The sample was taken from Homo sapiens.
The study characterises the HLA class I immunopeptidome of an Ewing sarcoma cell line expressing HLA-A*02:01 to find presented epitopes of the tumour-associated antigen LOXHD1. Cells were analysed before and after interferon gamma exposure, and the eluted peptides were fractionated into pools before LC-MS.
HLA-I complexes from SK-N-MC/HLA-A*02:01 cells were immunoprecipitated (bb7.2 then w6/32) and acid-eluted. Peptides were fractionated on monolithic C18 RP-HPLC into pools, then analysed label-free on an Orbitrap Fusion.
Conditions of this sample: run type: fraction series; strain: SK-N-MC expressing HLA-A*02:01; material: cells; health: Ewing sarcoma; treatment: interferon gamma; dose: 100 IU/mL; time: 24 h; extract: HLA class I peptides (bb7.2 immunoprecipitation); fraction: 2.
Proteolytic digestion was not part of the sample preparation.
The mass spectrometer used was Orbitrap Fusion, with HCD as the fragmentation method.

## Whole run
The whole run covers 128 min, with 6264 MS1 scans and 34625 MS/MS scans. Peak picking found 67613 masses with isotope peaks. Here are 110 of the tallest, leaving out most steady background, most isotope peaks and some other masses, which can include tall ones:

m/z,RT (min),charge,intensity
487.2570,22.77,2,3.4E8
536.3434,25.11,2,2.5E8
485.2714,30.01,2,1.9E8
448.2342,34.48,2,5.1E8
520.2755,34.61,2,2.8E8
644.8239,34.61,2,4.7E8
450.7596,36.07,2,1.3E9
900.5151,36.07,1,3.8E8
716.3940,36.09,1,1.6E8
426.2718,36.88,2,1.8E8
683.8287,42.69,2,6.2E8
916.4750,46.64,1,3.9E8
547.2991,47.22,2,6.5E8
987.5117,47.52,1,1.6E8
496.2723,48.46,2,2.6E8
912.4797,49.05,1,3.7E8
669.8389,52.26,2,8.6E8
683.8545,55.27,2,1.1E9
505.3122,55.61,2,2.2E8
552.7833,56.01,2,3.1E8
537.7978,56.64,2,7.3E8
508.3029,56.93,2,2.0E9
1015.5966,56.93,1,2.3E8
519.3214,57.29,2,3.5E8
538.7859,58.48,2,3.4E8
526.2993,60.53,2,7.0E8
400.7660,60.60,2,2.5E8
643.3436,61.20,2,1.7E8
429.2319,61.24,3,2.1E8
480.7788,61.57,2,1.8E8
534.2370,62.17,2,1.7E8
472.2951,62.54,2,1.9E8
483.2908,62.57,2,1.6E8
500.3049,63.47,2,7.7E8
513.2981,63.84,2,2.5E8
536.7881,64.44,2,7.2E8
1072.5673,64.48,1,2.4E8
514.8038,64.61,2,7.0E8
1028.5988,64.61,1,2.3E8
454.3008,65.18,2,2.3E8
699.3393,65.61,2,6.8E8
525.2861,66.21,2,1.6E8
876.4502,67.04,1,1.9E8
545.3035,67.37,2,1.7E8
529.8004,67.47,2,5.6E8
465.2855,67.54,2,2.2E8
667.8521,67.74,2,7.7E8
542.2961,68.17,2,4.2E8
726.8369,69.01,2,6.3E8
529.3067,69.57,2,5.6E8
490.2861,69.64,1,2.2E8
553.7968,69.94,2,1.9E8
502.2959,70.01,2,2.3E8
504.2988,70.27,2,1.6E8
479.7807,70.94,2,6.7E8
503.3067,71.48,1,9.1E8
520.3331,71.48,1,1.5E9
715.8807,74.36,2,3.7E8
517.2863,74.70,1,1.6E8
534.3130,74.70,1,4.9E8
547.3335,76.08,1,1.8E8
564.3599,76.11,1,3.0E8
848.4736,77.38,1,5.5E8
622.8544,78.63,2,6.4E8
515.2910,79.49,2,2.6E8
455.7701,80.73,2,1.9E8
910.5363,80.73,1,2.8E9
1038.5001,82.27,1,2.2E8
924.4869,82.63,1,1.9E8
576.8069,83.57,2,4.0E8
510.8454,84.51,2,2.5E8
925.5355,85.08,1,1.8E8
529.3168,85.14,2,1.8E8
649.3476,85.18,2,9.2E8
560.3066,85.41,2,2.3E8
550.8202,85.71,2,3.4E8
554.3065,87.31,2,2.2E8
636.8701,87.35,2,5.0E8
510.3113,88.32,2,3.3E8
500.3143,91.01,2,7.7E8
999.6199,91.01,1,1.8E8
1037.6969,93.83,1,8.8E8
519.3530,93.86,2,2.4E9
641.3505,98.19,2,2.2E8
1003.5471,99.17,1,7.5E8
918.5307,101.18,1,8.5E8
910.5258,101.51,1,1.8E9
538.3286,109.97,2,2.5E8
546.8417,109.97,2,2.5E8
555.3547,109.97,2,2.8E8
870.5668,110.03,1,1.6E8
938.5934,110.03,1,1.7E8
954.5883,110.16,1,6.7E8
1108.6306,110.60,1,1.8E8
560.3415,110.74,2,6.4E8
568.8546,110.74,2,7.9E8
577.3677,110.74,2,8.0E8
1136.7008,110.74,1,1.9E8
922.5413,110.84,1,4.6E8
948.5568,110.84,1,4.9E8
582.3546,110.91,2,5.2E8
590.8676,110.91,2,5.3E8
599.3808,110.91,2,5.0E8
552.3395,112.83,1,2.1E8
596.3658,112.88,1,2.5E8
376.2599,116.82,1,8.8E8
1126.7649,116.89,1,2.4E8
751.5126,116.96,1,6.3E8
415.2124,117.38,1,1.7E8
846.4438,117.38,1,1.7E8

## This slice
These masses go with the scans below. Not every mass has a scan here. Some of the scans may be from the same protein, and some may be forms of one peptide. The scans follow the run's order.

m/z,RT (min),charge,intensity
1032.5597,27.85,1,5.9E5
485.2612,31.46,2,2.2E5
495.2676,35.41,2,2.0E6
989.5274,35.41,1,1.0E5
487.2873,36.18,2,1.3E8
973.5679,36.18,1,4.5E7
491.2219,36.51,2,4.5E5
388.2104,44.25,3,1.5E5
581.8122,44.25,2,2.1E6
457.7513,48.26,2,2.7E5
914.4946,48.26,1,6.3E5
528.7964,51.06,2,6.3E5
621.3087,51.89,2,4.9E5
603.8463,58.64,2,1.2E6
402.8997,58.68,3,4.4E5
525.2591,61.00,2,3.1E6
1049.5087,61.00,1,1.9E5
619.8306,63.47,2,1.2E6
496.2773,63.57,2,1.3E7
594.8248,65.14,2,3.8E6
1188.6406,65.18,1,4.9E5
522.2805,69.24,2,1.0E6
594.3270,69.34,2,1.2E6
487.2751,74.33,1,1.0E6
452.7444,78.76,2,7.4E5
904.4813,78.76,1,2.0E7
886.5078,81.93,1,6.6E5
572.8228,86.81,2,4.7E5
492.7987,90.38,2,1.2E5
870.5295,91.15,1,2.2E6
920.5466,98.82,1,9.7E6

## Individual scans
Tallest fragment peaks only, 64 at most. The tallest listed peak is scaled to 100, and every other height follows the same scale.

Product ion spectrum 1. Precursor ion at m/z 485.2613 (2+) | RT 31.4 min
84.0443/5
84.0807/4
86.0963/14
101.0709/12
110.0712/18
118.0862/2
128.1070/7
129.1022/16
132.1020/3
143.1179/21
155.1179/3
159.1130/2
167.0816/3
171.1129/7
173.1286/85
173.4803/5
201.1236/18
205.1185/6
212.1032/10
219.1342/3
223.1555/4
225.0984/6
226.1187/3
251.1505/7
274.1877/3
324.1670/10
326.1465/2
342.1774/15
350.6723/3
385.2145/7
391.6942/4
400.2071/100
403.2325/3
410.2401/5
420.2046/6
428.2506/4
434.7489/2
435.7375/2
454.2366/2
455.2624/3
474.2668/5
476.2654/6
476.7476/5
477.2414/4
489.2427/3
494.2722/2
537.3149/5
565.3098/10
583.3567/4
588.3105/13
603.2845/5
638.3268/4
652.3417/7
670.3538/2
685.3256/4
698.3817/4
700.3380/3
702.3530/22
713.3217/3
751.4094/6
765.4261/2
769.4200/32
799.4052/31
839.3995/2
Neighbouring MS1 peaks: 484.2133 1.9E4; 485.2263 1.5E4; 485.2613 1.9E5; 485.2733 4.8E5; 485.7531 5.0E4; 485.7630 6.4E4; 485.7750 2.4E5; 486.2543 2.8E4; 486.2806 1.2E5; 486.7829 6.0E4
Match: GLPNNAERV
How sure: high, 99%
Other candidates: -
Protein: Cytoplasmic dynein 1 heavy chain 1 (DYNC1H1, Q14204)
What each peak is: 118.0862 is y1 +V, 274.1877 is y2 +R, 403.2325 is y3 +E, 474.2668 is y4 +A, 588.3105 is y5 +N, 702.3530 is y6 +N, 799.4052 is y7 +P, 400.2071 is y7 2+, 171.1129 is b2 +GL, 685.3256 is y6-NH3, 391.6942 is y7-NH3 2+, 143.1179 is a2, 476.7476 is p-NH3 2+, 326.1465 is PNN internal, 84.0443 is immonium E-H2O, 86.0963 is immonium L/I
Likely also present: TVADKIHSV [z=2] - 201.1236 is b2, 205.1185 is y2, 342.1774 is y3, 455.2624 is y4, 583.3567 is y5, 698.3817 is y6, 765.4261 is b7, 769.4200 is y7

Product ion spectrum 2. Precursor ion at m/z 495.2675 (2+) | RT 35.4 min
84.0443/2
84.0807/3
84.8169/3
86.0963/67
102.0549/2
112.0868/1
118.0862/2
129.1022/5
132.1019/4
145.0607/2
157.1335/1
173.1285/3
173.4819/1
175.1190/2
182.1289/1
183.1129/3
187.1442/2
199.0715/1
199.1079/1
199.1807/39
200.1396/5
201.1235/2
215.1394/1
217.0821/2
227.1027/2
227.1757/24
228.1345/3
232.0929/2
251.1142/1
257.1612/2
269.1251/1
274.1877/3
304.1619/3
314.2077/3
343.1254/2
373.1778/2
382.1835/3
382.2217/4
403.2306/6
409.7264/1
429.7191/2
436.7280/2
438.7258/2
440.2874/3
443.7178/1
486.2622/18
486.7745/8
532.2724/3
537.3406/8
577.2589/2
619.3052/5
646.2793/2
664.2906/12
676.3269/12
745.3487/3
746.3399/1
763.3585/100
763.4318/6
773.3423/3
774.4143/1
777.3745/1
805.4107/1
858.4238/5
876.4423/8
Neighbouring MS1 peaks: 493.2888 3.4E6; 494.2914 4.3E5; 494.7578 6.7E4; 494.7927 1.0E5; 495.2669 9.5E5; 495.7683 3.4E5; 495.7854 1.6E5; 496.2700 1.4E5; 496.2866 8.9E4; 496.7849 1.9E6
Match: LLSGSEERV
How sure: high, 99%
Other candidates: -
Protein: Cytoplasmic dynein 1 heavy chain 1 (DYNC1H1, Q14204)
What each peak is: 118.0862 is y1 +V, 274.1877 is y2 +R, 403.2306 is y3 +E, 532.2724 is y4 +E, 619.3052 is y5 +S, 676.3269 is y6 +G, 763.3585 is y7 +S, 382.1835 is y7 2+, 876.4423 is y8 +L, 438.7258 is y8 2+, 227.1757 is b2 +LL, 314.2077 is b3 +S, 436.7280 is b8 2+, 257.1612 is y2-NH3, 745.3487 is y7-H2O, 373.1778 is y7-H2O 2+, 429.7191 is y8-H2O 2+, 199.1807 is a2, 486.2622 is p-H2O 2+, 145.0607 is SG internal, 173.1285 is LS-CO internal, 183.1129 is LS-H2O internal, 199.0715 is SE-H2O internal, 201.1235 is LS internal, 217.0821 is SE internal, 232.0929 is SGS internal, 84.0443 is immonium E-H2O, 86.0963 is immonium L/I, 102.0549 is immonium E, 112.0868 is immonium R-NH3

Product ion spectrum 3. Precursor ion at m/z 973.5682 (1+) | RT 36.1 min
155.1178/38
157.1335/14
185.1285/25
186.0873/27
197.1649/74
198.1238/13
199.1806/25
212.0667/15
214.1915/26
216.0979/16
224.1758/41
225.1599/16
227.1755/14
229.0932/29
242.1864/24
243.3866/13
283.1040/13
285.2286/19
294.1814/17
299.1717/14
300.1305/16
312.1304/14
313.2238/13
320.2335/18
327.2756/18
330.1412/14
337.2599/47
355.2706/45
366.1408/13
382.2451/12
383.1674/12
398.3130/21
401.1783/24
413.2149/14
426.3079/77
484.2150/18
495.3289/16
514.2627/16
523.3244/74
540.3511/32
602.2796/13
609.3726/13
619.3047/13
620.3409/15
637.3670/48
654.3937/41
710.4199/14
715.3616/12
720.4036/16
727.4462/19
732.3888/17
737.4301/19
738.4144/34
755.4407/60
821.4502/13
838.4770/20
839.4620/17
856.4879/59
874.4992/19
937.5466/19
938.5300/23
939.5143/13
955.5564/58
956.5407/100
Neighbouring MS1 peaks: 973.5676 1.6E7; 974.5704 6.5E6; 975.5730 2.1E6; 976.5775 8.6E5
Match: KLIANNTTV
How sure: medium, 65%
Other candidates: LKLANNTTV [very low, 35%]
Different peptides fit this precursor.
Protein: Actin-like protein 6A (ACTL6A, O96019), if the peptide is right
What each peak is (first sequence): 619.3047 is y6, 732.3888 is y7 +I, 242.1864 is b2 +KL, 355.2706 is b3 +I, 426.3079 is b4 +A, 540.3511 is b5 +N, 654.3937 is b6 +N, 755.4407 is b7 +T, 856.4879 is b8 +T, 602.2796 is y6-NH3, 715.3616 is y7-NH3, 523.3244 is b5-NH3, 637.3670 is b6-NH3, 737.4301 is b7-H2O, 738.4144 is b7-NH3, 838.4770 is b8-H2O, 839.4620 is b8-NH3, 214.1915 is a2, 327.2756 is a3, 398.3130 is a4, 727.4462 is a7, 955.5564 is p-H2O, 956.5407 is p-NH3, 157.1335 is IA-CO internal, 185.1285 is IA internal, 186.0873 is AN internal, 199.1806 is LI-CO internal, 216.0979 is NT internal, 227.1755 is LI internal, 229.0932 is NN internal, 299.1717 is IAN internal, 300.1305 is ANN internal, 312.1304 is NNT-H2O internal, 330.1412 is NNT internal, 401.1783 is ANNT internal, 413.2149 is IANN internal

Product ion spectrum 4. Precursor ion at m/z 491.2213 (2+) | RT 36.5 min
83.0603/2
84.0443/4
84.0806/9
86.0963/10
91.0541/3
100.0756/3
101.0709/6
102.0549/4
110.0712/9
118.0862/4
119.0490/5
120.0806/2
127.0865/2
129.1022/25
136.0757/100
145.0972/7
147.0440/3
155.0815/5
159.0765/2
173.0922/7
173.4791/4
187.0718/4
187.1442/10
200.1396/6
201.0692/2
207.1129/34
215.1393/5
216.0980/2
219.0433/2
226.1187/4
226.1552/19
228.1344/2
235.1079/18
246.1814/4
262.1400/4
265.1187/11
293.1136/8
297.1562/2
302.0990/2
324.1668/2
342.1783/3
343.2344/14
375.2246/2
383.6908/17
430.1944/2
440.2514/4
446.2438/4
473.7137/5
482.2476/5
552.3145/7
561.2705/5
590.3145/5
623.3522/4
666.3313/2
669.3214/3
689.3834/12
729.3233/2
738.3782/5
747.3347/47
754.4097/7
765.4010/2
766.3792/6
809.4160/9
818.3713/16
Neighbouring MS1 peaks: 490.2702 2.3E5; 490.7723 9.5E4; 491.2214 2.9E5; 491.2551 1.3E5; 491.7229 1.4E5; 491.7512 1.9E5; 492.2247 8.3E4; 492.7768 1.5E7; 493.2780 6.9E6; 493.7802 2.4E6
Match: YAGEDCPKV
How sure: high, 99%
Other candidates: -
Protein: Actin-like protein 6A (ACTL6A, O96019)
What each peak is: 118.0862 is y1 +V, 246.1814 is y2 +K, 343.2344 is y3 +P, 446.2438 is y4 +C, 561.2705 is y5 +D, 747.3347 is y7 +GE, 818.3713 is y8 +A, 235.1079 is b2 +YA, 100.0756 is y1-H2O, 729.3233 is y7-H2O, 207.1129 is a2, 159.0765 is GE-CO internal, 187.0718 is GE internal, 201.0692 is CP internal, 219.0433 is DC internal, 226.1552 is PK internal, 302.0990 is GED internal, 84.0443 is immonium E-H2O, 84.0806 is immonium K-NH3, 102.0549 is immonium E, 136.0757 is immonium Y

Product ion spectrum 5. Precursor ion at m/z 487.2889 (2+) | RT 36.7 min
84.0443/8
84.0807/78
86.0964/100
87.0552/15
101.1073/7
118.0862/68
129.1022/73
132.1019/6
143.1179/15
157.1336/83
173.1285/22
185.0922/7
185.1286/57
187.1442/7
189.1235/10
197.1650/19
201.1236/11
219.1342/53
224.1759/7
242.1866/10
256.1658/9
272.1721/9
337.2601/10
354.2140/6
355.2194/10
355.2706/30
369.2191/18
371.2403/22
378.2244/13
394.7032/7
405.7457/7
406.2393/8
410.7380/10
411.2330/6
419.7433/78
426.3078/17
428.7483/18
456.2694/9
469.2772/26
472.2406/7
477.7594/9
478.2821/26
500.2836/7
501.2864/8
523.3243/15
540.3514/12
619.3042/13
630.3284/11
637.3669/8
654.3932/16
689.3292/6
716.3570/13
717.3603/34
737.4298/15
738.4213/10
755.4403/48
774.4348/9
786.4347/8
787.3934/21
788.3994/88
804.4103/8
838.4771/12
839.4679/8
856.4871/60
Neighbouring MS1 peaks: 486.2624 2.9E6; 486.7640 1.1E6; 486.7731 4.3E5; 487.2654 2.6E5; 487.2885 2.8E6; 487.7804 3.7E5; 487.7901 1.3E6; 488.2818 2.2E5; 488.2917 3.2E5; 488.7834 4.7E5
Match: KLIANNTTV
How sure: fairly high, 95%
Other candidates: -
Protein: Actin-like protein 6A (ACTL6A, O96019)
What each peak is: 118.0862 is y1 +V, 219.1342 is y2 +T, 619.3042 is y6, 242.1866 is b2 +KL, 355.2706 is b3 +I, 426.3078 is b4 +A, 540.3514 is b5 +N, 654.3932 is b6 +N, 755.4403 is b7 +T, 378.2244 is b7 2+, 856.4871 is b8 +T, 428.7483 is b8 2+, 201.1236 is y2-H2O, 224.1759 is b2-H2O, 337.2601 is b3-H2O, 523.3243 is b5-NH3, 637.3669 is b6-NH3, 737.4298 is b7-H2O, 738.4213 is b7-NH3, 369.2191 is b7-H2O 2+, 838.4771 is b8-H2O, 839.4679 is b8-NH3, 419.7433 is b8-H2O 2+, 101.1073 is a1, 478.2821 is p-H2O 2+, 84.0807 is immonium K-NH3, 86.0964 is immonium L/I, 87.0552 is immonium N
Likely also present: ALASEEPRV [z=2] - 185.1286 is b2, 256.1658 is b3, 371.2403 is y3, 472.2406 is b5, 500.2836 is y4, 716.3570 is y6, 787.3934 is y7

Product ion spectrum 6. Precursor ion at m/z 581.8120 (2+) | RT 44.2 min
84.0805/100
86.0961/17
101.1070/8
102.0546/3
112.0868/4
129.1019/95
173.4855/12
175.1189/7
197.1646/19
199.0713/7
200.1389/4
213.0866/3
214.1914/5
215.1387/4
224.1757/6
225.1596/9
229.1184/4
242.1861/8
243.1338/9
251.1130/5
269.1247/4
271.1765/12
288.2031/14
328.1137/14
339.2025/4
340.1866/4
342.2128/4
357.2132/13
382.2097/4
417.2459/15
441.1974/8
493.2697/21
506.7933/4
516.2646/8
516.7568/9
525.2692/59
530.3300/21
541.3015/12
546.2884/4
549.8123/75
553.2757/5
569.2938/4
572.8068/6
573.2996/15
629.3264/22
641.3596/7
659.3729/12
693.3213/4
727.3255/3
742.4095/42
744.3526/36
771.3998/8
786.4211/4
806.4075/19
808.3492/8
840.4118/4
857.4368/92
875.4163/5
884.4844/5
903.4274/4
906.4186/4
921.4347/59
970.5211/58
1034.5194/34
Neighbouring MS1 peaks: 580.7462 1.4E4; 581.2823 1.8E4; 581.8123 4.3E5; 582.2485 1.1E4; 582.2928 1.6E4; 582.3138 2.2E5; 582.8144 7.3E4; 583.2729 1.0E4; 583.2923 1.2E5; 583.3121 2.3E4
Match: KLDM[Oxidation]EIERI
How sure: high, 99%
Other candidates: -
Protein: Cytoplasmic dynein 1 heavy chain 1 (DYNC1H1, Q14204)
What each peak is: 288.2031 is y2 +RI, 417.2459 is y3 +E, 530.3300 is y4 +I, 659.3729 is y5 +E, 806.4075 is y6 +M[Oxidation], 921.4347 is y7 +D, 1034.5194 is y8 +L, 242.1861 is b2 +KL, 357.2132 is b3 +D, 875.4163 is b7, 516.2646 is b8 2+ +R, 271.1765 is y2-NH3, 641.3596 is y5-H2O, 742.4095 is y6-CH4SO, 857.4368 is y7-CH4SO, 903.4274 is y7-H2O, 970.5211 is y8-CH4SO, 224.1757 is b2-H2O, 225.1596 is b2-NH3, 339.2025 is b3-H2O, 340.1866 is b3-NH3, 569.2938 is b5-CH4SO, 101.1070 is a1, 214.1914 is a2, 549.8123 is p-CH4SO 2+, 572.8068 is p-H2O 2+, 573.2996 is p-NH3 2+, 84.0805 is immonium K-NH3, 86.0961 is immonium L/I, 102.0546 is immonium E, 112.0868 is immonium R-NH3

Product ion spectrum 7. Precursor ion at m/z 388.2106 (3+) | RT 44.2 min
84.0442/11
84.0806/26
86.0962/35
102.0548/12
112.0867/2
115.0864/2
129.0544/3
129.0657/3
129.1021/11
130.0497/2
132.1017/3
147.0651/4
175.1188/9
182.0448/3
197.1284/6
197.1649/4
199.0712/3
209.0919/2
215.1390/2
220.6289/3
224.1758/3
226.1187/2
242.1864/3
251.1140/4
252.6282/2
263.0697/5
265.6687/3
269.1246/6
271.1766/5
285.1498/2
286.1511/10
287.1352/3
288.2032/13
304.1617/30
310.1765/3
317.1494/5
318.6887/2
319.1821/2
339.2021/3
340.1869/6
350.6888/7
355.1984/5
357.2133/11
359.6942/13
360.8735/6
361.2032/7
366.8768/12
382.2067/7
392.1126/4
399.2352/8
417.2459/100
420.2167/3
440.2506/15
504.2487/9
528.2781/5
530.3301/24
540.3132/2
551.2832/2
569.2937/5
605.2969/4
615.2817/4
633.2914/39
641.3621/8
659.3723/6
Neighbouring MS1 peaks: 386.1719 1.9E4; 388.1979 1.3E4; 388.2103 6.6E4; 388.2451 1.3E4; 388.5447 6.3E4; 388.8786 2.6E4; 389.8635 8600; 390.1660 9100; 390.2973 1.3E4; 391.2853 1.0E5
Same neutral mass as scan 6, at another charge and at about the same time. The peaks in common include scan 6's b2, b3, y2, y3, y4 and y5.
Match: KLDM[Oxidation]EIERI
How sure: high, 99%
Other candidates: -
Protein: Cytoplasmic dynein 1 heavy chain 1 (DYNC1H1, Q14204)
What each peak is: 132.1017 is y1 +I, 288.2032 is y2 +R, 417.2459 is y3 +E, 530.3301 is y4 +I, 265.6687 is y4 2+, 659.3723 is y5 +E, 242.1864 is b2 +KL, 357.2133 is b3 +D, 504.2487 is b4 +M[Oxidation], 252.6282 is b4 2+, 633.2914 is b5 +E, 317.1494 is b5 2+, 271.1766 is y2-NH3, 399.2352 is y3-H2O, 641.3621 is y5-H2O, 224.1758 is b2-H2O, 339.2021 is b3-H2O, 340.1869 is b3-NH3, 440.2506 is b4-CH4SO, 569.2937 is b5-CH4SO, 615.2817 is b5-H2O, 605.2969 is a5, 366.8768 is p-CH4SO 3+, 382.2067 is p-H2O 3+, 263.0697 is DM[Oxidation] internal, 286.1511 is ER internal, 392.1126 is DM[Oxidation]E internal, 528.2781 is EIER internal, 84.0442 is immonium E-H2O, 84.0806 is immonium K-NH3, 86.0962 is immonium L/I, 102.0548 is immonium E, 112.0867 is immonium R-NH3

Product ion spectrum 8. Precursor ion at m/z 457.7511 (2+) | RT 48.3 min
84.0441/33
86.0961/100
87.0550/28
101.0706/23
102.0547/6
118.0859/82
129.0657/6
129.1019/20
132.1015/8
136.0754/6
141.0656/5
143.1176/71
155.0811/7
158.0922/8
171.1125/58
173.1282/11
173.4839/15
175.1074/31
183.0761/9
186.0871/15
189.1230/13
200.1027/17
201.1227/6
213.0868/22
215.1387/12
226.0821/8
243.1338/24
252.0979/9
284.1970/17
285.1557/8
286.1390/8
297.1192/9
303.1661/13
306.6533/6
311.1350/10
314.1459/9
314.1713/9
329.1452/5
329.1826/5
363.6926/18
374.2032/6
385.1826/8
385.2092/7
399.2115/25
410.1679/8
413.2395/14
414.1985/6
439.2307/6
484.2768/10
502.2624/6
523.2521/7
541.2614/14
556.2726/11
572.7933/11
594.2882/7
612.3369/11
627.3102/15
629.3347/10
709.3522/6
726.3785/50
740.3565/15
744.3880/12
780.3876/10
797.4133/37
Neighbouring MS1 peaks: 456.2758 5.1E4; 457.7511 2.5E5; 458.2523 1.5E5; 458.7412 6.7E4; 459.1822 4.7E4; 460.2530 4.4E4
Match: AVIEAQNAV
How sure: high, 99%
Other candidates: -
Protein: Cytoplasmic dynein 1 heavy chain 1 (DYNC1H1, Q14204)
What each peak is: 118.0859 is y1 +V, 189.1230 is y2 +A, 303.1661 is y3 +N, 502.2624 is y5 +AQ, 744.3880 is y7 +IE, 171.1125 is b2 +AV, 284.1970 is b3 +I, 413.2395 is b4 +E, 484.2768 is b5 +A, 612.3369 is b6 +Q, 726.3785 is b7 +N, 797.4133 is b8 +A, 285.1557 is y3-H2O, 286.1390 is y3-NH3, 414.1985 is y4-NH3, 709.3522 is b7-NH3, 780.3876 is b8-NH3, 143.1176 is a2, 158.0922 is NA-CO internal, 186.0871 is NA internal, 200.1027 is AQ internal, 215.1387 is IE-CO internal, 243.1338 is IE internal, 311.1350 is EAQ-H2O internal, 314.1459 is AQN internal, 314.1713 is IEA internal, 329.1452 is EAQ internal, 385.1826 is AQNA internal, 84.0441 is immonium E-H2O, 86.0961 is immonium L/I, 87.0550 is immonium N, 101.0706 is immonium Q, 102.0547 is immonium E

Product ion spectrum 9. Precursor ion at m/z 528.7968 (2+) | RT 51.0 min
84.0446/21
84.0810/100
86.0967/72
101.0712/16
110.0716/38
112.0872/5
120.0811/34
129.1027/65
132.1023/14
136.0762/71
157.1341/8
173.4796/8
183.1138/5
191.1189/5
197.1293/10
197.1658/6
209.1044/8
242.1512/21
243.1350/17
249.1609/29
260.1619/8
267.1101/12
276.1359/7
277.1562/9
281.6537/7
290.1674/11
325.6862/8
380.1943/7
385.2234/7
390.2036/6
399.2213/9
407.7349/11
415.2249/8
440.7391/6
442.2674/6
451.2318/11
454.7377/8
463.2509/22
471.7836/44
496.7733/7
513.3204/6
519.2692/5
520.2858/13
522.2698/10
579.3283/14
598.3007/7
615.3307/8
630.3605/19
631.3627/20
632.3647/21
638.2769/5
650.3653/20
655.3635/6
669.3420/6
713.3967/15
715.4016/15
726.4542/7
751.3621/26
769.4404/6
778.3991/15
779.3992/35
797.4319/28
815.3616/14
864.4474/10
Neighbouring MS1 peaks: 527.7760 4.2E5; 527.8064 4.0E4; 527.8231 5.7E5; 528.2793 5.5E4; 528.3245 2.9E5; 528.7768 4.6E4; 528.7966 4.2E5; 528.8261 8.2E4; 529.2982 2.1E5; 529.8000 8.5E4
Match: KALEHAFQL
How sure: high, 99%
Other candidates: -
Protein: Cytoplasmic dynein 1 heavy chain 1 (DYNC1H1, Q14204)
What each peak is: 132.1023 is y1 +L, 260.1619 is y2 +Q, 615.3307 is y5 +HAF, 442.2674 is b4, 579.3283 is b5 +H, 290.1674 is b5 2+, 650.3653 is b6 +A, 325.6862 is b6 2+, 797.4319 is b7 +F, 399.2213 is b7 2+, 463.2509 is b8 2+ +Q, 242.1512 is y2-H2O, 243.1350 is y2-NH3, 390.2036 is y3-NH3, 598.3007 is y5-NH3, 183.1138 is b2-NH3, 281.6537 is b5-NH3 2+, 454.7377 is b8-NH3 2+, 769.4404 is a7, 520.2858 is p-NH3 2+, 380.1943 is LEH internal, 451.2318 is ALEH internal, 84.0446 is immonium E-H2O, 84.0810 is immonium K-NH3, 86.0967 is immonium L/I, 101.0712 is immonium Q, 110.0716 is immonium H, 120.0811 is immonium F

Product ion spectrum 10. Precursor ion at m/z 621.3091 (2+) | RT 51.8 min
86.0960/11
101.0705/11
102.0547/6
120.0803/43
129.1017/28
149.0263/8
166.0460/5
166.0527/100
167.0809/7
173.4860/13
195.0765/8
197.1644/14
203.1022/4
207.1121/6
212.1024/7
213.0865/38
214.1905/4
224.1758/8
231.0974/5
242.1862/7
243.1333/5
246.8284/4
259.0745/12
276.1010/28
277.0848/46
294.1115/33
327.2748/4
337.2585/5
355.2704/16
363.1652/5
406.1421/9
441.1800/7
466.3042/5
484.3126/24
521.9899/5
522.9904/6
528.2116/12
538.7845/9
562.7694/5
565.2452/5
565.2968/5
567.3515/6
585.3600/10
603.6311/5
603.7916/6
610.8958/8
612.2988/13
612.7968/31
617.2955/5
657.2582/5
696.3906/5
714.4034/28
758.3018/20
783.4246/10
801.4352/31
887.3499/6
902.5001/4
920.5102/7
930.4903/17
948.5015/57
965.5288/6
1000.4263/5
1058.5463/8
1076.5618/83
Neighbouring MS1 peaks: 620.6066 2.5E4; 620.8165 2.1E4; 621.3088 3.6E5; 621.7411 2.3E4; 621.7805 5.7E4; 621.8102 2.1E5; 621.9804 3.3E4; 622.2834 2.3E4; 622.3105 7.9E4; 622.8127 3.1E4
Match: KLLETESFQM[Oxidation]
How sure: high, 99%
Other candidates: -
Protein: Acetyl-CoA carboxylase 1 (ACACA, Q13085)
What each peak is: 166.0527 is y1 +M[Oxidation], 294.1115 is y2 +Q, 441.1800 is y3 +F, 528.2116 is y4 +S, 657.2582 is y5 +E, 758.3018 is y6 +T, 887.3499 is y7 +E, 1000.4263 is y8 +L, 242.1862 is b2 +KL, 355.2704 is b3 +L, 484.3126 is b4 +E, 585.3600 is b5 +T, 714.4034 is b6 +E, 801.4352 is b7 +S, 948.5015 is b8 +F, 1076.5618 is b9 +Q, 538.7845 is b9 2+, 276.1010 is y2-H2O, 277.0848 is y2-NH3, 224.1758 is b2-H2O, 337.2585 is b3-H2O, 466.3042 is b4-H2O, 567.3515 is b5-H2O, 696.3906 is b6-H2O, 783.4246 is b7-H2O, 930.4903 is b8-H2O, 1058.5463 is b9-H2O, 214.1905 is a2, 327.2748 is a3, 920.5102 is a8, 612.2988 is p-H2O 2+, 612.7968 is p-NH3 2+, 203.1022 is ET-CO internal, 213.0865 is ET-H2O internal, 231.0974 is ET internal, 243.1333 is LE internal, 363.1652 is SFQ internal, 86.0960 is immonium L/I, 101.0705 is immonium Q, 102.0547 is immonium E, 120.0803 is immonium F

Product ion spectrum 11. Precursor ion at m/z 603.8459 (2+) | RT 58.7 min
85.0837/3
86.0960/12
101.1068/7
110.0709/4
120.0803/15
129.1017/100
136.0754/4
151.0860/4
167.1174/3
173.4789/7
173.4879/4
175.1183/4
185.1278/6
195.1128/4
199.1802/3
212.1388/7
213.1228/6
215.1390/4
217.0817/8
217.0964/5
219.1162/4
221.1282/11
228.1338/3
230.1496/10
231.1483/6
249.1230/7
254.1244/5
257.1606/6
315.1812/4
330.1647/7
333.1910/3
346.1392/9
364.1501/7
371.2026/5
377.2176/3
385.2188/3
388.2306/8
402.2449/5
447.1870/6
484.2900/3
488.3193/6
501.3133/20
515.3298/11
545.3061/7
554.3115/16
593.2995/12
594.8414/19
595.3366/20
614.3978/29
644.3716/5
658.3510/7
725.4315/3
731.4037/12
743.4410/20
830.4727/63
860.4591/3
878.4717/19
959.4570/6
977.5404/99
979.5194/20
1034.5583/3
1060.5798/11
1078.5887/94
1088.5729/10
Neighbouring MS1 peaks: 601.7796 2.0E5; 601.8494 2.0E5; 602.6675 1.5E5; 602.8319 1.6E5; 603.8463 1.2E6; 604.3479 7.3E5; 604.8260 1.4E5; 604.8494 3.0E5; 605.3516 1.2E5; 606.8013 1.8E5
Match: KTFSEILNRV
How sure: high, 99%
Other candidates: -
Protein: Cytoplasmic dynein 1 heavy chain 1 (DYNC1H1, Q14204)
What each peak is: 388.2306 is y3 +NRV, 501.3133 is y4 +L, 614.3978 is y5 +I, 743.4410 is y6 +E, 830.4727 is y7 +S, 977.5404 is y8 +F, 1078.5887 is y9 +T, 230.1496 is b2 +KT, 377.2176 is b3 +F, 545.3061 is b9 2+, 257.1606 is y2-NH3, 371.2026 is y3-NH3, 484.2900 is y4-NH3, 725.4315 is y6-H2O, 1060.5798 is y9-H2O, 212.1388 is b2-H2O, 213.1228 is b2-NH3, 101.1068 is a1, 594.8414 is p-H2O 2+, 595.3366 is p-NH3 2+, 217.0817 is SE internal, 221.1282 is TF-CO internal, 228.1338 is LN internal, 249.1230 is TF internal, 330.1647 is SEI internal, 346.1392 is FSE-H2O internal, 364.1501 is FSE internal, 86.0960 is immonium L/I, 120.0803 is immonium F

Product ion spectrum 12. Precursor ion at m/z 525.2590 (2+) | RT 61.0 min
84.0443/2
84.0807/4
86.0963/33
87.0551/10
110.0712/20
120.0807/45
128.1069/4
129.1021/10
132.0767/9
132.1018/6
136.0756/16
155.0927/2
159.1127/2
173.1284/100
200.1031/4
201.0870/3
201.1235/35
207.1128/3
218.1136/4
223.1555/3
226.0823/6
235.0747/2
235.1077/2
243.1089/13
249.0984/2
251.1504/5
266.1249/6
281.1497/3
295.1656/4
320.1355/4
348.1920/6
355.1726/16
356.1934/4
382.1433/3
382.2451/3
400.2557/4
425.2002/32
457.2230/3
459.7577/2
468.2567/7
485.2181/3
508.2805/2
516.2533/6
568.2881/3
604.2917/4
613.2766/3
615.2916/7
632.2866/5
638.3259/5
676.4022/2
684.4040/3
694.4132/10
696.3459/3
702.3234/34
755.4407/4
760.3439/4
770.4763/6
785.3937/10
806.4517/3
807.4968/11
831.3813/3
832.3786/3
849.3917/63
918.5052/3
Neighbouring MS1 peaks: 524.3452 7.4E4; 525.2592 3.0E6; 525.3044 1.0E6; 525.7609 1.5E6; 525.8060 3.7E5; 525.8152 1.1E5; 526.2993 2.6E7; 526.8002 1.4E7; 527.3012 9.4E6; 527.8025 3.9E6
Match: SLFSM[Oxidation]LHQA
How sure: high, 99%
Other candidates: -
Protein: Cytoplasmic dynein 1 heavy chain 1 (DYNC1H1, Q14204)
What each peak is: 218.1136 is y2 +QA, 355.1726 is y3 +H, 468.2567 is y4 +L, 615.2916 is y5 +M[Oxidation], 702.3234 is y6 +S, 849.3917 is y7 +F, 425.2002 is y7 2+, 201.1235 is b2 +SL, 348.1920 is b3 +F, 200.1031 is y2-H2O, 201.0870 is y2-NH3, 638.3259 is y6-CH4SO, 785.3937 is y7-CH4SO, 831.3813 is y7-H2O, 173.1284 is a2, 516.2533 is p-H2O 2+, 207.1128 is FS-CO internal, 223.1555 is LH-CO internal, 235.0747 is SM[Oxidation] internal, 235.1077 is FS internal, 251.1504 is LH internal, 266.1249 is HQ internal, 382.1433 is FSM[Oxidation] internal, 485.2181 is SM[Oxidation]LH internal, 84.0443 is immonium Q-NH3, 86.0963 is immonium L/I, 110.0712 is immonium H, 120.0807 is immonium F

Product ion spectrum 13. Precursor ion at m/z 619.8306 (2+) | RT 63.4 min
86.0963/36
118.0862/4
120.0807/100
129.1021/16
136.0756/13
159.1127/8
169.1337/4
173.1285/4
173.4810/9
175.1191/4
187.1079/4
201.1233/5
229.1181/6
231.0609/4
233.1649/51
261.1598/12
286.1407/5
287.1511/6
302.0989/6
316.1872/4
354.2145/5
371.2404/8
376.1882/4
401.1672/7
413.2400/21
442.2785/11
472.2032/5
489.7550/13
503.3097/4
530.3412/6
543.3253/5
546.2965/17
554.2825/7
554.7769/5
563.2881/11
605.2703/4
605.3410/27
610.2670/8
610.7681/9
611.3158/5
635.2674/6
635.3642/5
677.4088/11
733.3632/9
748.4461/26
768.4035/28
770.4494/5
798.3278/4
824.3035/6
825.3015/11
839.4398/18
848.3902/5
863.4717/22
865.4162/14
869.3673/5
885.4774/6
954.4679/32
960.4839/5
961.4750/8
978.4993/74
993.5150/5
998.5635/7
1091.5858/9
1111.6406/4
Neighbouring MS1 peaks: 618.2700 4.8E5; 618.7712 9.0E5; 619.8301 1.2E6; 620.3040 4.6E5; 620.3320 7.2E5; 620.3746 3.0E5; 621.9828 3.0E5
Match: FLDDAFRKNL
How sure: high, 99%
Other candidates: -
Protein: Cytoplasmic dynein 1 heavy chain 1 (DYNC1H1, Q14204)
What each peak is: 530.3412 is y4, 677.4088 is y5 +F, 748.4461 is y6 +A, 863.4717 is y7 +D, 978.4993 is y8 +D, 489.7550 is y8 2+, 1091.5858 is y9 +L, 546.2965 is y9 2+, 261.1598 is b2 +FL, 376.1882 is b3 +D, 865.4162 is b7, 993.5150 is b8 +K, 554.2825 is b9 2+ +N, 229.1181 is y2-NH3, 960.4839 is y8-H2O, 961.4750 is y8-NH3, 848.3902 is b7-NH3, 233.1649 is a2, 611.3158 is p-NH3 2+, 231.0609 is DD internal, 302.0989 is DDA internal, 503.3097 is AFRK internal, 86.0963 is immonium L/I, 120.0807 is immonium F

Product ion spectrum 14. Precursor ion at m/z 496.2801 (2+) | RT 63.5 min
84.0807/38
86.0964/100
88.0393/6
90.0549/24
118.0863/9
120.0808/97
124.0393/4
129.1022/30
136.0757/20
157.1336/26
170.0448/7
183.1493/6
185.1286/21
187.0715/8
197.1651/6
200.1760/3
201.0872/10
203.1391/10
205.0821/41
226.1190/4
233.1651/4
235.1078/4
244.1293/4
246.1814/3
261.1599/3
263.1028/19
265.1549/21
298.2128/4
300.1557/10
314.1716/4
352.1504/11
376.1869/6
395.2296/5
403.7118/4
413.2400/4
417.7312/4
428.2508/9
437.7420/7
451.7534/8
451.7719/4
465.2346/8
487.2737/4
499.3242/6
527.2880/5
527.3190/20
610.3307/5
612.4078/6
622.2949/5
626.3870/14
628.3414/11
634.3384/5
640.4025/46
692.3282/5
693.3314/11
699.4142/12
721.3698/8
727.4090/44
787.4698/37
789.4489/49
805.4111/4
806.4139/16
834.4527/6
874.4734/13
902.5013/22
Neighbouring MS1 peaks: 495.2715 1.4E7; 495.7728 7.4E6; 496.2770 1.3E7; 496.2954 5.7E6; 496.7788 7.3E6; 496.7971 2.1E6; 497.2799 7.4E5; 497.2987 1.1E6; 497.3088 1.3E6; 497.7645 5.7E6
Match: KVAEVLFDA
How sure: fairly high, 90%
Other candidates: -
Protein: Cytoplasmic dynein 1 heavy chain 1 (DYNC1H1, Q14204)
What each peak is: 90.0549 is y1 +A, 205.0821 is y2 +D, 352.1504 is y3 +F, 465.2346 is y4 +L, 428.2508 is b4, 527.3190 is b5 +V, 640.4025 is b6 +L, 787.4698 is b7 +F, 902.5013 is b8 +D, 451.7534 is b8 2+, 187.0715 is y2-H2O, 200.1760 is a2, 499.3242 is a5, 612.4078 is a6, 487.2737 is p-H2O 2+, 201.0872 is AE internal, 233.1651 is LF-CO internal, 235.1078 is FD-CO internal, 261.1599 is LF internal, 263.1028 is FD internal, 300.1557 is VAE internal, 376.1869 is LFD internal, 413.2400 is AEVL internal, 84.0807 is immonium K-NH3, 86.0964 is immonium L/I, 88.0393 is immonium D, 120.0808 is immonium F

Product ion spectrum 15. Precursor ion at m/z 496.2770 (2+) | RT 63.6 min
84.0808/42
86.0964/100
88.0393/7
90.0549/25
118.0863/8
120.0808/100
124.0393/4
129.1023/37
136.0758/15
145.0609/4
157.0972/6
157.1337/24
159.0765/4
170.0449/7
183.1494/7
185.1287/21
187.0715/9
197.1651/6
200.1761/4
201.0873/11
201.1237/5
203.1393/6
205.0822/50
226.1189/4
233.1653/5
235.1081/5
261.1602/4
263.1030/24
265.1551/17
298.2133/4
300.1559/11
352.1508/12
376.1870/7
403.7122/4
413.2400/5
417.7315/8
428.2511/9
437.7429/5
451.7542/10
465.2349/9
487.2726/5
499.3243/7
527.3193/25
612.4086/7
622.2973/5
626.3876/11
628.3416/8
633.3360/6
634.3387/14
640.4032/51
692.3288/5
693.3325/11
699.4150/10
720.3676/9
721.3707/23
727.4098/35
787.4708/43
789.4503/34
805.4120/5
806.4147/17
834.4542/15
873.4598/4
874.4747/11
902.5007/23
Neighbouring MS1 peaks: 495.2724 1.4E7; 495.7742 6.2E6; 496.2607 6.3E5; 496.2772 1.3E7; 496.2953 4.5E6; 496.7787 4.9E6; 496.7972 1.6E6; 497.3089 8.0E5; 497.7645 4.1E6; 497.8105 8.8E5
Same precursor as scan 14 and at about the same time. Recurring here: scan 14's b6, b7, b8, b8 2+, y1, y2, y3 and y4.
Match: KVAEVLFDA
How sure: high, 99%
Other candidates: -
Protein: Cytoplasmic dynein 1 heavy chain 1 (DYNC1H1, Q14204)
What each peak is: 90.0549 is y1 +A, 205.0822 is y2 +D, 352.1508 is y3 +F, 465.2349 is y4 +L, 428.2511 is b4, 527.3193 is b5 +V, 640.4032 is b6 +L, 787.4708 is b7 +F, 902.5007 is b8 +D, 451.7542 is b8 2+, 187.0715 is y2-H2O, 200.1761 is a2, 499.3243 is a5, 612.4086 is a6, 487.2726 is p-H2O 2+, 201.0873 is AE internal, 233.1653 is LF-CO internal, 235.1081 is FD-CO internal, 261.1602 is LF internal, 263.1030 is FD internal, 300.1559 is VAE internal, 376.1870 is LFD internal, 413.2400 is AEVL internal, 84.0808 is immonium K-NH3, 86.0964 is immonium L/I, 88.0393 is immonium D, 120.0808 is immonium F

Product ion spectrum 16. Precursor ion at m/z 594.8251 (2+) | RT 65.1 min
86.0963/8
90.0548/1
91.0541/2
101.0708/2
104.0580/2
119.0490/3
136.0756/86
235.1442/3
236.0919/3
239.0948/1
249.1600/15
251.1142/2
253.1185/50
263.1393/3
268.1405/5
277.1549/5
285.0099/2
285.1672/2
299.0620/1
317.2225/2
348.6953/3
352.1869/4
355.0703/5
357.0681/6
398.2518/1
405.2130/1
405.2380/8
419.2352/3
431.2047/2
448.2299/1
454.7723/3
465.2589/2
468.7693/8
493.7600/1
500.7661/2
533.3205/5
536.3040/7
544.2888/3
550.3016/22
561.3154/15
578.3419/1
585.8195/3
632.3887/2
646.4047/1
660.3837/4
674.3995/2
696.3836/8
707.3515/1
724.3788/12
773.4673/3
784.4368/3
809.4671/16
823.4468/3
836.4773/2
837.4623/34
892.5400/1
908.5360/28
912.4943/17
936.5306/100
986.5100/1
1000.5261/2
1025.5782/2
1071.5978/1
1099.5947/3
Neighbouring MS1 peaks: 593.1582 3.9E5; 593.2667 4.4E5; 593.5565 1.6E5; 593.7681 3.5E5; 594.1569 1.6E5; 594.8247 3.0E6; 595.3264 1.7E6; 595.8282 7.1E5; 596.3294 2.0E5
Match: YIQRYLVYA
How sure: high, 99%
Other candidates: -
Protein: Cytoplasmic dynein 1 heavy chain 1 (DYNC1H1, Q14204)
What each peak is: 90.0548 is y1 +A, 253.1185 is y2 +Y, 352.1869 is y3 +V, 784.4368 is y6 +RYL, 912.4943 is y7 +Q, 1025.5782 is y8 +I, 277.1549 is b2 +YI, 405.2130 is b3 +Q, 561.3154 is b4 +R, 724.3788 is b5 +Y, 837.4623 is b6 +L, 419.2352 is b6 2+, 936.5306 is b7 +V, 468.7693 is b7 2+, 1099.5947 is b8 +Y, 550.3016 is b8 2+, 544.2888 is b4-NH3, 707.3515 is b5-NH3, 249.1600 is a2, 533.3205 is a4, 696.3836 is a5, 809.4671 is a6, 908.5360 is a7, 1071.5978 is a8, 585.8195 is p-H2O 2+, 235.1442 is VY-CO internal, 263.1393 is VY internal, 285.1672 is QR internal, 398.2518 is IQR internal, 448.2299 is QRY internal, 86.0963 is immonium L/I, 101.0708 is immonium Q, 136.0756 is immonium Y

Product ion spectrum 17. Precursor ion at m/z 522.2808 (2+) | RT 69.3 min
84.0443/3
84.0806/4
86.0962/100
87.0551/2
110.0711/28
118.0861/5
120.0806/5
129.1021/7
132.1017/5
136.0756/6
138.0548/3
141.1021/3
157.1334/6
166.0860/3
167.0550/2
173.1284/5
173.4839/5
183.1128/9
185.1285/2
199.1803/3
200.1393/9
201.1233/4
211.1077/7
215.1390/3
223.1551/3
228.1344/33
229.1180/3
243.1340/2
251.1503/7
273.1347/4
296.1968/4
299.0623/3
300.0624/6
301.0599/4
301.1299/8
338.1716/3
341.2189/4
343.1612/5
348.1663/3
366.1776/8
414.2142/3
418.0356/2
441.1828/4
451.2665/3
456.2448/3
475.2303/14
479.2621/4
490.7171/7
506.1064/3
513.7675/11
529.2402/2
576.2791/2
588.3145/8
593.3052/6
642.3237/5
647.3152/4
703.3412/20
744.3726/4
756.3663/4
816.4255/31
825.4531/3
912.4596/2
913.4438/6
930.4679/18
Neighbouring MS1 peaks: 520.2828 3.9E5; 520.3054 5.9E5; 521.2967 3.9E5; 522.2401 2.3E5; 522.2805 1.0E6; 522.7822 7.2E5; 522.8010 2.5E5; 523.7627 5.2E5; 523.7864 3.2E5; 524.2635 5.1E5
Match: INIDIHYGV
How sure: high, 99%
Other candidates: -
Protein: Cytoplasmic dynein 1 heavy chain 1 (DYNC1H1, Q14204)
What each peak is: 118.0861 is y1 +V, 338.1716 is y3 +YG, 475.2303 is y4 +H, 588.3145 is y5 +I, 703.3412 is y6 +D, 816.4255 is y7 +I, 930.4679 is y8 +N, 228.1344 is b2 +IN, 341.2189 is b3 +I, 456.2448 is b4 +D, 912.4596 is y8-H2O, 913.4438 is y8-NH3, 211.1077 is b2-NH3, 200.1393 is a2, 513.7675 is p-NH3 2+, 201.1233 is ID-CO internal, 223.1551 is IH-CO internal, 229.1180 is ID internal, 251.1503 is IH internal, 273.1347 is HY-CO internal, 301.1299 is HY internal, 343.1612 is NID internal, 366.1776 is DIH internal, 414.2142 is IHY internal, 479.2621 is IDIH internal, 529.2402 is DIHY internal, 86.0962 is immonium L/I, 87.0551 is immonium N, 110.0711 is immonium H, 136.0756 is immonium Y

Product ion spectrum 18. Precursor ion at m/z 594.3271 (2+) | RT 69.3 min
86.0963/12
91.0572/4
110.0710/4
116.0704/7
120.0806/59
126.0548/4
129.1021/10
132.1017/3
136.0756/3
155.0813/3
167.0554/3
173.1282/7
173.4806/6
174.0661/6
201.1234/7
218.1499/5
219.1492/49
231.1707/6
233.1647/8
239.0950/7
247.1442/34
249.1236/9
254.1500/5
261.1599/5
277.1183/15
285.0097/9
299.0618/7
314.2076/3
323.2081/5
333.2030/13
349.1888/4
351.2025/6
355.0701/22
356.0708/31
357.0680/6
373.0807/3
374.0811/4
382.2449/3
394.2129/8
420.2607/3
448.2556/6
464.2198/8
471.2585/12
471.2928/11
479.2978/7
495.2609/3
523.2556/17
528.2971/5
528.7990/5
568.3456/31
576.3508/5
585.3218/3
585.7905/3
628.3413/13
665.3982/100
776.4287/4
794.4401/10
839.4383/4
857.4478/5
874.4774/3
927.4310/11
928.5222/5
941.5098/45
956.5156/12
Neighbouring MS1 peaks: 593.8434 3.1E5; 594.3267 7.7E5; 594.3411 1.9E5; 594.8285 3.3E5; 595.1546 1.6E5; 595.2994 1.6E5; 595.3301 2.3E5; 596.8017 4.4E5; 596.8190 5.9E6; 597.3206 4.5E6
Match: FVFEPPPGVKA
How sure: high, 99%
Other candidates: -
Protein: Cytoplasmic dynein 1 heavy chain 1 (DYNC1H1, Q14204)
What each peak is: 218.1499 is y2 +KA, 471.2928 is y5 +PGV, 568.3456 is y6 +P, 665.3982 is y7 +P, 333.2030 is y7 2+, 794.4401 is y8 +E, 941.5098 is y9 +F, 471.2585 is y9 2+, 247.1442 is b2 +FV, 394.2129 is b3 +F, 523.2556 is b4 +E, 201.1234 is y2-NH3, 776.4287 is y8-H2O, 219.1492 is a2, 495.2609 is a4, 585.3218 is p-H2O 2+, 155.0813 is PG internal, 249.1236 is FE-CO internal, 254.1500 is PGV internal, 277.1183 is FE internal, 349.1888 is PPPG internal, 351.2025 is PPGV internal, 382.2449 is PGVK internal, 448.2556 is PPPGV internal, 479.2978 is PPGVK internal, 576.3508 is PPPGVK internal, 120.0806 is immonium F

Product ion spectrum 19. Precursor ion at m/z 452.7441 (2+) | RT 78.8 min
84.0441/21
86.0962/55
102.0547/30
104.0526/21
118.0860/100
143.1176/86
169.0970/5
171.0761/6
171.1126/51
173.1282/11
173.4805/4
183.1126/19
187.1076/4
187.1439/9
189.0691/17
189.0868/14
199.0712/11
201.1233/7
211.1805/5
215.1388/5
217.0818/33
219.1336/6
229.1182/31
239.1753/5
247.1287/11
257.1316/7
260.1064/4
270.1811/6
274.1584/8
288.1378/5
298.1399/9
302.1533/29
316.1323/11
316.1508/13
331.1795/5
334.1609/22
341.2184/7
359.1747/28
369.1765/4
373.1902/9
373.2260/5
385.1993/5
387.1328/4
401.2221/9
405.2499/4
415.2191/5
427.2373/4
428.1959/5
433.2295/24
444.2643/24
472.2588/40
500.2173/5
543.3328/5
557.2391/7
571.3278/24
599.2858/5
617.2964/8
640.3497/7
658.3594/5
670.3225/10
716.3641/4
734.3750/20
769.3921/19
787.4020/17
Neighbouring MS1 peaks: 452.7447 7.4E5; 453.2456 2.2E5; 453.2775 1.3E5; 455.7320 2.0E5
Match: AVMGIVSEV
How sure: high, 99%
Other candidates: -
Protein: Cytoplasmic dynein 1 heavy chain 1 (DYNC1H1, Q14204)
What each peak is: 118.0860 is y1 +V, 247.1287 is y2 +E, 334.1609 is y3 +S, 433.2295 is y4 +V, 734.3750 is y7 +MGI, 171.1126 is b2 +AV, 302.1533 is b3 +M, 359.1747 is b4 +G, 472.2588 is b5 +I, 571.3278 is b6 +V, 658.3594 is b7 +S, 787.4020 is b8 +E, 229.1182 is y2-H2O, 316.1508 is y3-H2O, 415.2191 is y4-H2O, 716.3641 is y7-H2O, 640.3497 is b7-H2O, 769.3921 is b8-H2O, 143.1176 is a2, 274.1584 is a3, 331.1795 is a4, 444.2643 is a5, 543.3328 is a6, 169.0970 is VS-H2O internal, 187.1076 is VS internal, 189.0691 is MG internal, 189.0868 is SE-CO internal, 199.0712 is SE-H2O internal, 217.0818 is SE internal, 270.1811 is GIV internal, 288.1378 is VMG internal, 401.2221 is VMGI internal, 84.0441 is immonium E-H2O, 86.0962 is immonium L/I, 102.0547 is immonium E, 104.0526 is immonium M

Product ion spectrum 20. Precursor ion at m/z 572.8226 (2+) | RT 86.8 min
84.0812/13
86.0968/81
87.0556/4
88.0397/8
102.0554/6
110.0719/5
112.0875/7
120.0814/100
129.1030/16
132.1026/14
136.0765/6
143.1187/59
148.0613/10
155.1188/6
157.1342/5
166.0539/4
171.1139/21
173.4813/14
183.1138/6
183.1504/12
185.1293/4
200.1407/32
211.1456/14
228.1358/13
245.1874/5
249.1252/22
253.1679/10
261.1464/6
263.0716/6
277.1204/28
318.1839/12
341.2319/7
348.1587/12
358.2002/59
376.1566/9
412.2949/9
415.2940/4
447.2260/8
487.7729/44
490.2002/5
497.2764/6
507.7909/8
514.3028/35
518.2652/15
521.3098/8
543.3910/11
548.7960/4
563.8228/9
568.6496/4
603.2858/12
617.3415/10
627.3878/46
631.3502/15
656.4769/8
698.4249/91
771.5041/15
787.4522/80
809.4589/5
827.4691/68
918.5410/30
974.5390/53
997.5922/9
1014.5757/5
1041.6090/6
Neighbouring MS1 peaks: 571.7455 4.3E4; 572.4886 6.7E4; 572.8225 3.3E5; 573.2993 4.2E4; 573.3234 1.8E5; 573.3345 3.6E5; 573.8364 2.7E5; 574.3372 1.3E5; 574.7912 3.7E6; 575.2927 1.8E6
Match: GIFEALRPLE
How sure: high, 99%
Other candidates: -
Protein: Cytoplasmic dynein 1 heavy chain 1 (DYNC1H1, Q14204)
What each peak is: 148.0613 is y1 +E, 261.1464 is y2 +L, 358.2002 is y3 +P, 514.3028 is y4 +R, 627.3878 is y5 +L, 698.4249 is y6 +A, 827.4691 is y7 +E, 974.5390 is y8 +F, 487.7729 is y8 2+, 171.1139 is b2 +GI, 318.1839 is b3 +F, 447.2260 is b4 +E, 518.2652 is b5 +A, 631.3502 is b6 +L, 787.4522 is b7 +R, 997.5922 is b9 +PL, 497.2764 is y4-NH3, 809.4589 is y7-H2O, 143.1187 is a2, 563.8228 is p-H2O 2+, 157.1342 is AL-CO internal, 183.1504 is PL-CO internal, 185.1293 is AL internal, 211.1456 is PL internal, 249.1252 is FE-CO internal, 277.1204 is FE internal, 341.2319 is ALR internal, 348.1587 is FEA internal, 86.0968 is immonium L/I, 102.0554 is immonium E, 112.0875 is immonium R-NH3, 120.0814 is immonium F
Likely also present: NLM[Oxidation]DIKIGLL [z=2] - 132.1026 is y1, 228.1358 is b2, 245.1874 is y2, 415.2940 is y4, 490.2002 is b4, 543.3910 is y5, 603.2858 is b5, 656.4769 is y6, 771.5041 is y7, 918.5410 is y8, 1014.5757 is b9

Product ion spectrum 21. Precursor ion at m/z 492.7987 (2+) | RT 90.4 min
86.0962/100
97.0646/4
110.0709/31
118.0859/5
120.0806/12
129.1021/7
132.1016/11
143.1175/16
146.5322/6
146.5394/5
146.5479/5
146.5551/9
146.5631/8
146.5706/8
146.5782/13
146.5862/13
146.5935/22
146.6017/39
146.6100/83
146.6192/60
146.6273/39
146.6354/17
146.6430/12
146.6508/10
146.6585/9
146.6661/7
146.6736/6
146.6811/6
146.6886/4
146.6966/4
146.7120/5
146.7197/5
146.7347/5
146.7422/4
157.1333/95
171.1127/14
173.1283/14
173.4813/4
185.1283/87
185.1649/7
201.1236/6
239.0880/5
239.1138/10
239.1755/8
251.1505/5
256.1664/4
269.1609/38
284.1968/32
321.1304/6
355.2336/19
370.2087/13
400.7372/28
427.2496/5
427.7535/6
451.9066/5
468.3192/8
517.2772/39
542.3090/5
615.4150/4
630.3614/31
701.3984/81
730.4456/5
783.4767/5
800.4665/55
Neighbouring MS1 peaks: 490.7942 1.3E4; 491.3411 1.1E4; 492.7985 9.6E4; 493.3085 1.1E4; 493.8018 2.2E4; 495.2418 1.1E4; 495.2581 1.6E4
Match: ALVAIFTHL
How sure: high, 99%
Other candidates: -
Protein: Cytoplasmic dynein 1 heavy chain 1 (DYNC1H1, Q14204)
What each peak is: 132.1016 is y1 +L, 269.1609 is y2 +H, 370.2087 is y3 +T, 517.2772 is y4 +F, 630.3614 is y5 +I, 701.3984 is y6 +A, 800.4665 is y7 +V, 400.7372 is y7 2+, 185.1283 is b2 +AL, 284.1968 is b3 +V, 355.2336 is b4 +A, 468.3192 is b5 +I, 427.2496 is b8 2+ +FTH, 251.1505 is y2-H2O, 157.1333 is a2, 143.1175 is VA-CO internal, 171.1127 is VA internal, 239.1138 is TH internal, 86.0962 is immonium L/I, 110.0709 is immonium H, 120.0806 is immonium F

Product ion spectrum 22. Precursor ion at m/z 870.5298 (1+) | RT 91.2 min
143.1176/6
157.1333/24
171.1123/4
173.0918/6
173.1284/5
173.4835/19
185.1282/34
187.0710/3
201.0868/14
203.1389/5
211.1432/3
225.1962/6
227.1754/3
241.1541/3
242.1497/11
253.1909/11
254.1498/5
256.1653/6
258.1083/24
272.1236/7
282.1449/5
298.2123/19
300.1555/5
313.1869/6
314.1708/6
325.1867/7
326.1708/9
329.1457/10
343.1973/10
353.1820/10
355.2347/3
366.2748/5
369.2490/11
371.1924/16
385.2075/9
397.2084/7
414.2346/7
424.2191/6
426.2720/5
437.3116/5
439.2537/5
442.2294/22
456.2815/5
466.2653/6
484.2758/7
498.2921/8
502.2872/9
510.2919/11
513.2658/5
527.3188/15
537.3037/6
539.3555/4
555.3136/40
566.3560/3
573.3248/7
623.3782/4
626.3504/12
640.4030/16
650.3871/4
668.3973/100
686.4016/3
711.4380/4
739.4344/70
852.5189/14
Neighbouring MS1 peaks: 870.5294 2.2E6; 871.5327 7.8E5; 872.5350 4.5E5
Match: ALIAEGIAL
How sure: high, 99%
Other candidates: -
Protein: Cytoplasmic dynein 1 heavy chain 1 (DYNC1H1, Q14204)
What each peak is: 203.1389 is y2 +AL, 502.2872 is y5 +EGI, 573.3248 is y6 +A, 686.4016 is y7 +I, 185.1282 is b2 +AL, 298.2123 is b3 +I, 369.2490 is b4 +A, 498.2921 is b5 +E, 555.3136 is b6 +G, 668.3973 is b7 +I, 739.4344 is b8 +A, 355.2347 is y4-H2O, 484.2758 is y5-H2O, 537.3037 is b6-H2O, 650.3871 is b7-H2O, 157.1333 is a2, 527.3188 is a6, 640.4030 is a7, 711.4380 is a8, 852.5189 is p-H2O, 143.1176 is GI-CO internal, 171.1123 is GI internal, 173.0918 is AE-CO internal, 187.0710 is EG internal, 201.0868 is AE internal, 227.1754 is LI internal, 242.1497 is GIA internal, 258.1083 is AEG internal, 282.1449 is EGI-H2O internal, 300.1555 is EGI internal, 314.1708 is IAE internal, 371.1924 is IAEG internal

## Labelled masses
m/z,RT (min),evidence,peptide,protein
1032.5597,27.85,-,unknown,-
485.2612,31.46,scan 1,GLPNNAERV,DYNC1H1
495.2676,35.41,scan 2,LLSGSEERV,DYNC1H1
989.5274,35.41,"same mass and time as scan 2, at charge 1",LLSGSEERV,DYNC1H1
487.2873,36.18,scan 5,KLIANNTTV,ACTL6A
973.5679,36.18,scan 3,KLIANNTTV (uncertain),"ACTL6A, if the peptide is right"
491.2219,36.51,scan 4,YAGEDCPKV,ACTL6A
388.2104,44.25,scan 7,KLDM[Oxidation]EIERI,DYNC1H1
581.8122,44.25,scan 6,KLDM[Oxidation]EIERI,DYNC1H1
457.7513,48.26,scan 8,AVIEAQNAV,DYNC1H1
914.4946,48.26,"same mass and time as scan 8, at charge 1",AVIEAQNAV,DYNC1H1
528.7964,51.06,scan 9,KALEHAFQL,DYNC1H1
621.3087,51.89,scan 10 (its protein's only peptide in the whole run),KLLETESFQM[Oxidation],ACACA (rests on one peptide)
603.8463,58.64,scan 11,KTFSEILNRV,DYNC1H1
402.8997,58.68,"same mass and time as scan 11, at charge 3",KTFSEILNRV,DYNC1H1
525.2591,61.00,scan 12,SLFSM[Oxidation]LHQA,DYNC1H1
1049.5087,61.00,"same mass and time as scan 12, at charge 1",SLFSM[Oxidation]LHQA,DYNC1H1
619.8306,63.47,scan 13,FLDDAFRKNL,DYNC1H1
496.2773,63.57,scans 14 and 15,KVAEVLFDA,DYNC1H1
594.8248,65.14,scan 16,YIQRYLVYA,DYNC1H1
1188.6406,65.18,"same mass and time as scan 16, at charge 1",YIQRYLVYA,DYNC1H1
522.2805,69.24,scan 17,INIDIHYGV,DYNC1H1
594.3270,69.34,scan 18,FVFEPPPGVKA,DYNC1H1
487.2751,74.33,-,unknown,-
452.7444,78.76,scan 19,AVMGIVSEV,DYNC1H1
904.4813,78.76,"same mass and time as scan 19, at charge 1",AVMGIVSEV,DYNC1H1
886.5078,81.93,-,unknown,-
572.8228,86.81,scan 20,GIFEALRPLE,DYNC1H1
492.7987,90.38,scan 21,ALVAIFTHL,DYNC1H1
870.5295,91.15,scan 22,ALIAEGIAL,DYNC1H1
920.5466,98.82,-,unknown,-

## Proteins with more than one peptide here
- Scans 1, 2, 6, 7, 8, 9, 11, 12, 13, 14, 15, 16, 17, 18, 19, 20, 21 and 22: 16 peptides of Cytoplasmic dynein 1 heavy chain 1 (DYNC1H1, Q14204). These scans cover residues 103-111, 356-364, 506-514, 814-822, 872-881, 902-910, 1039-1047, 1311-1319, 2435-2443, 2457-2465, 2489-2497, 2805-2814, 3288-3296, 3614-3623, 4145-4155 and 4322-4330 of its 4646 residues.
- Scans 4 and 5: 2 peptides of Actin-like protein 6A (ACTL6A, O96019). These scans cover residues 27-35 and 379-387 of its 429 residues. Scan 3 may belong here too.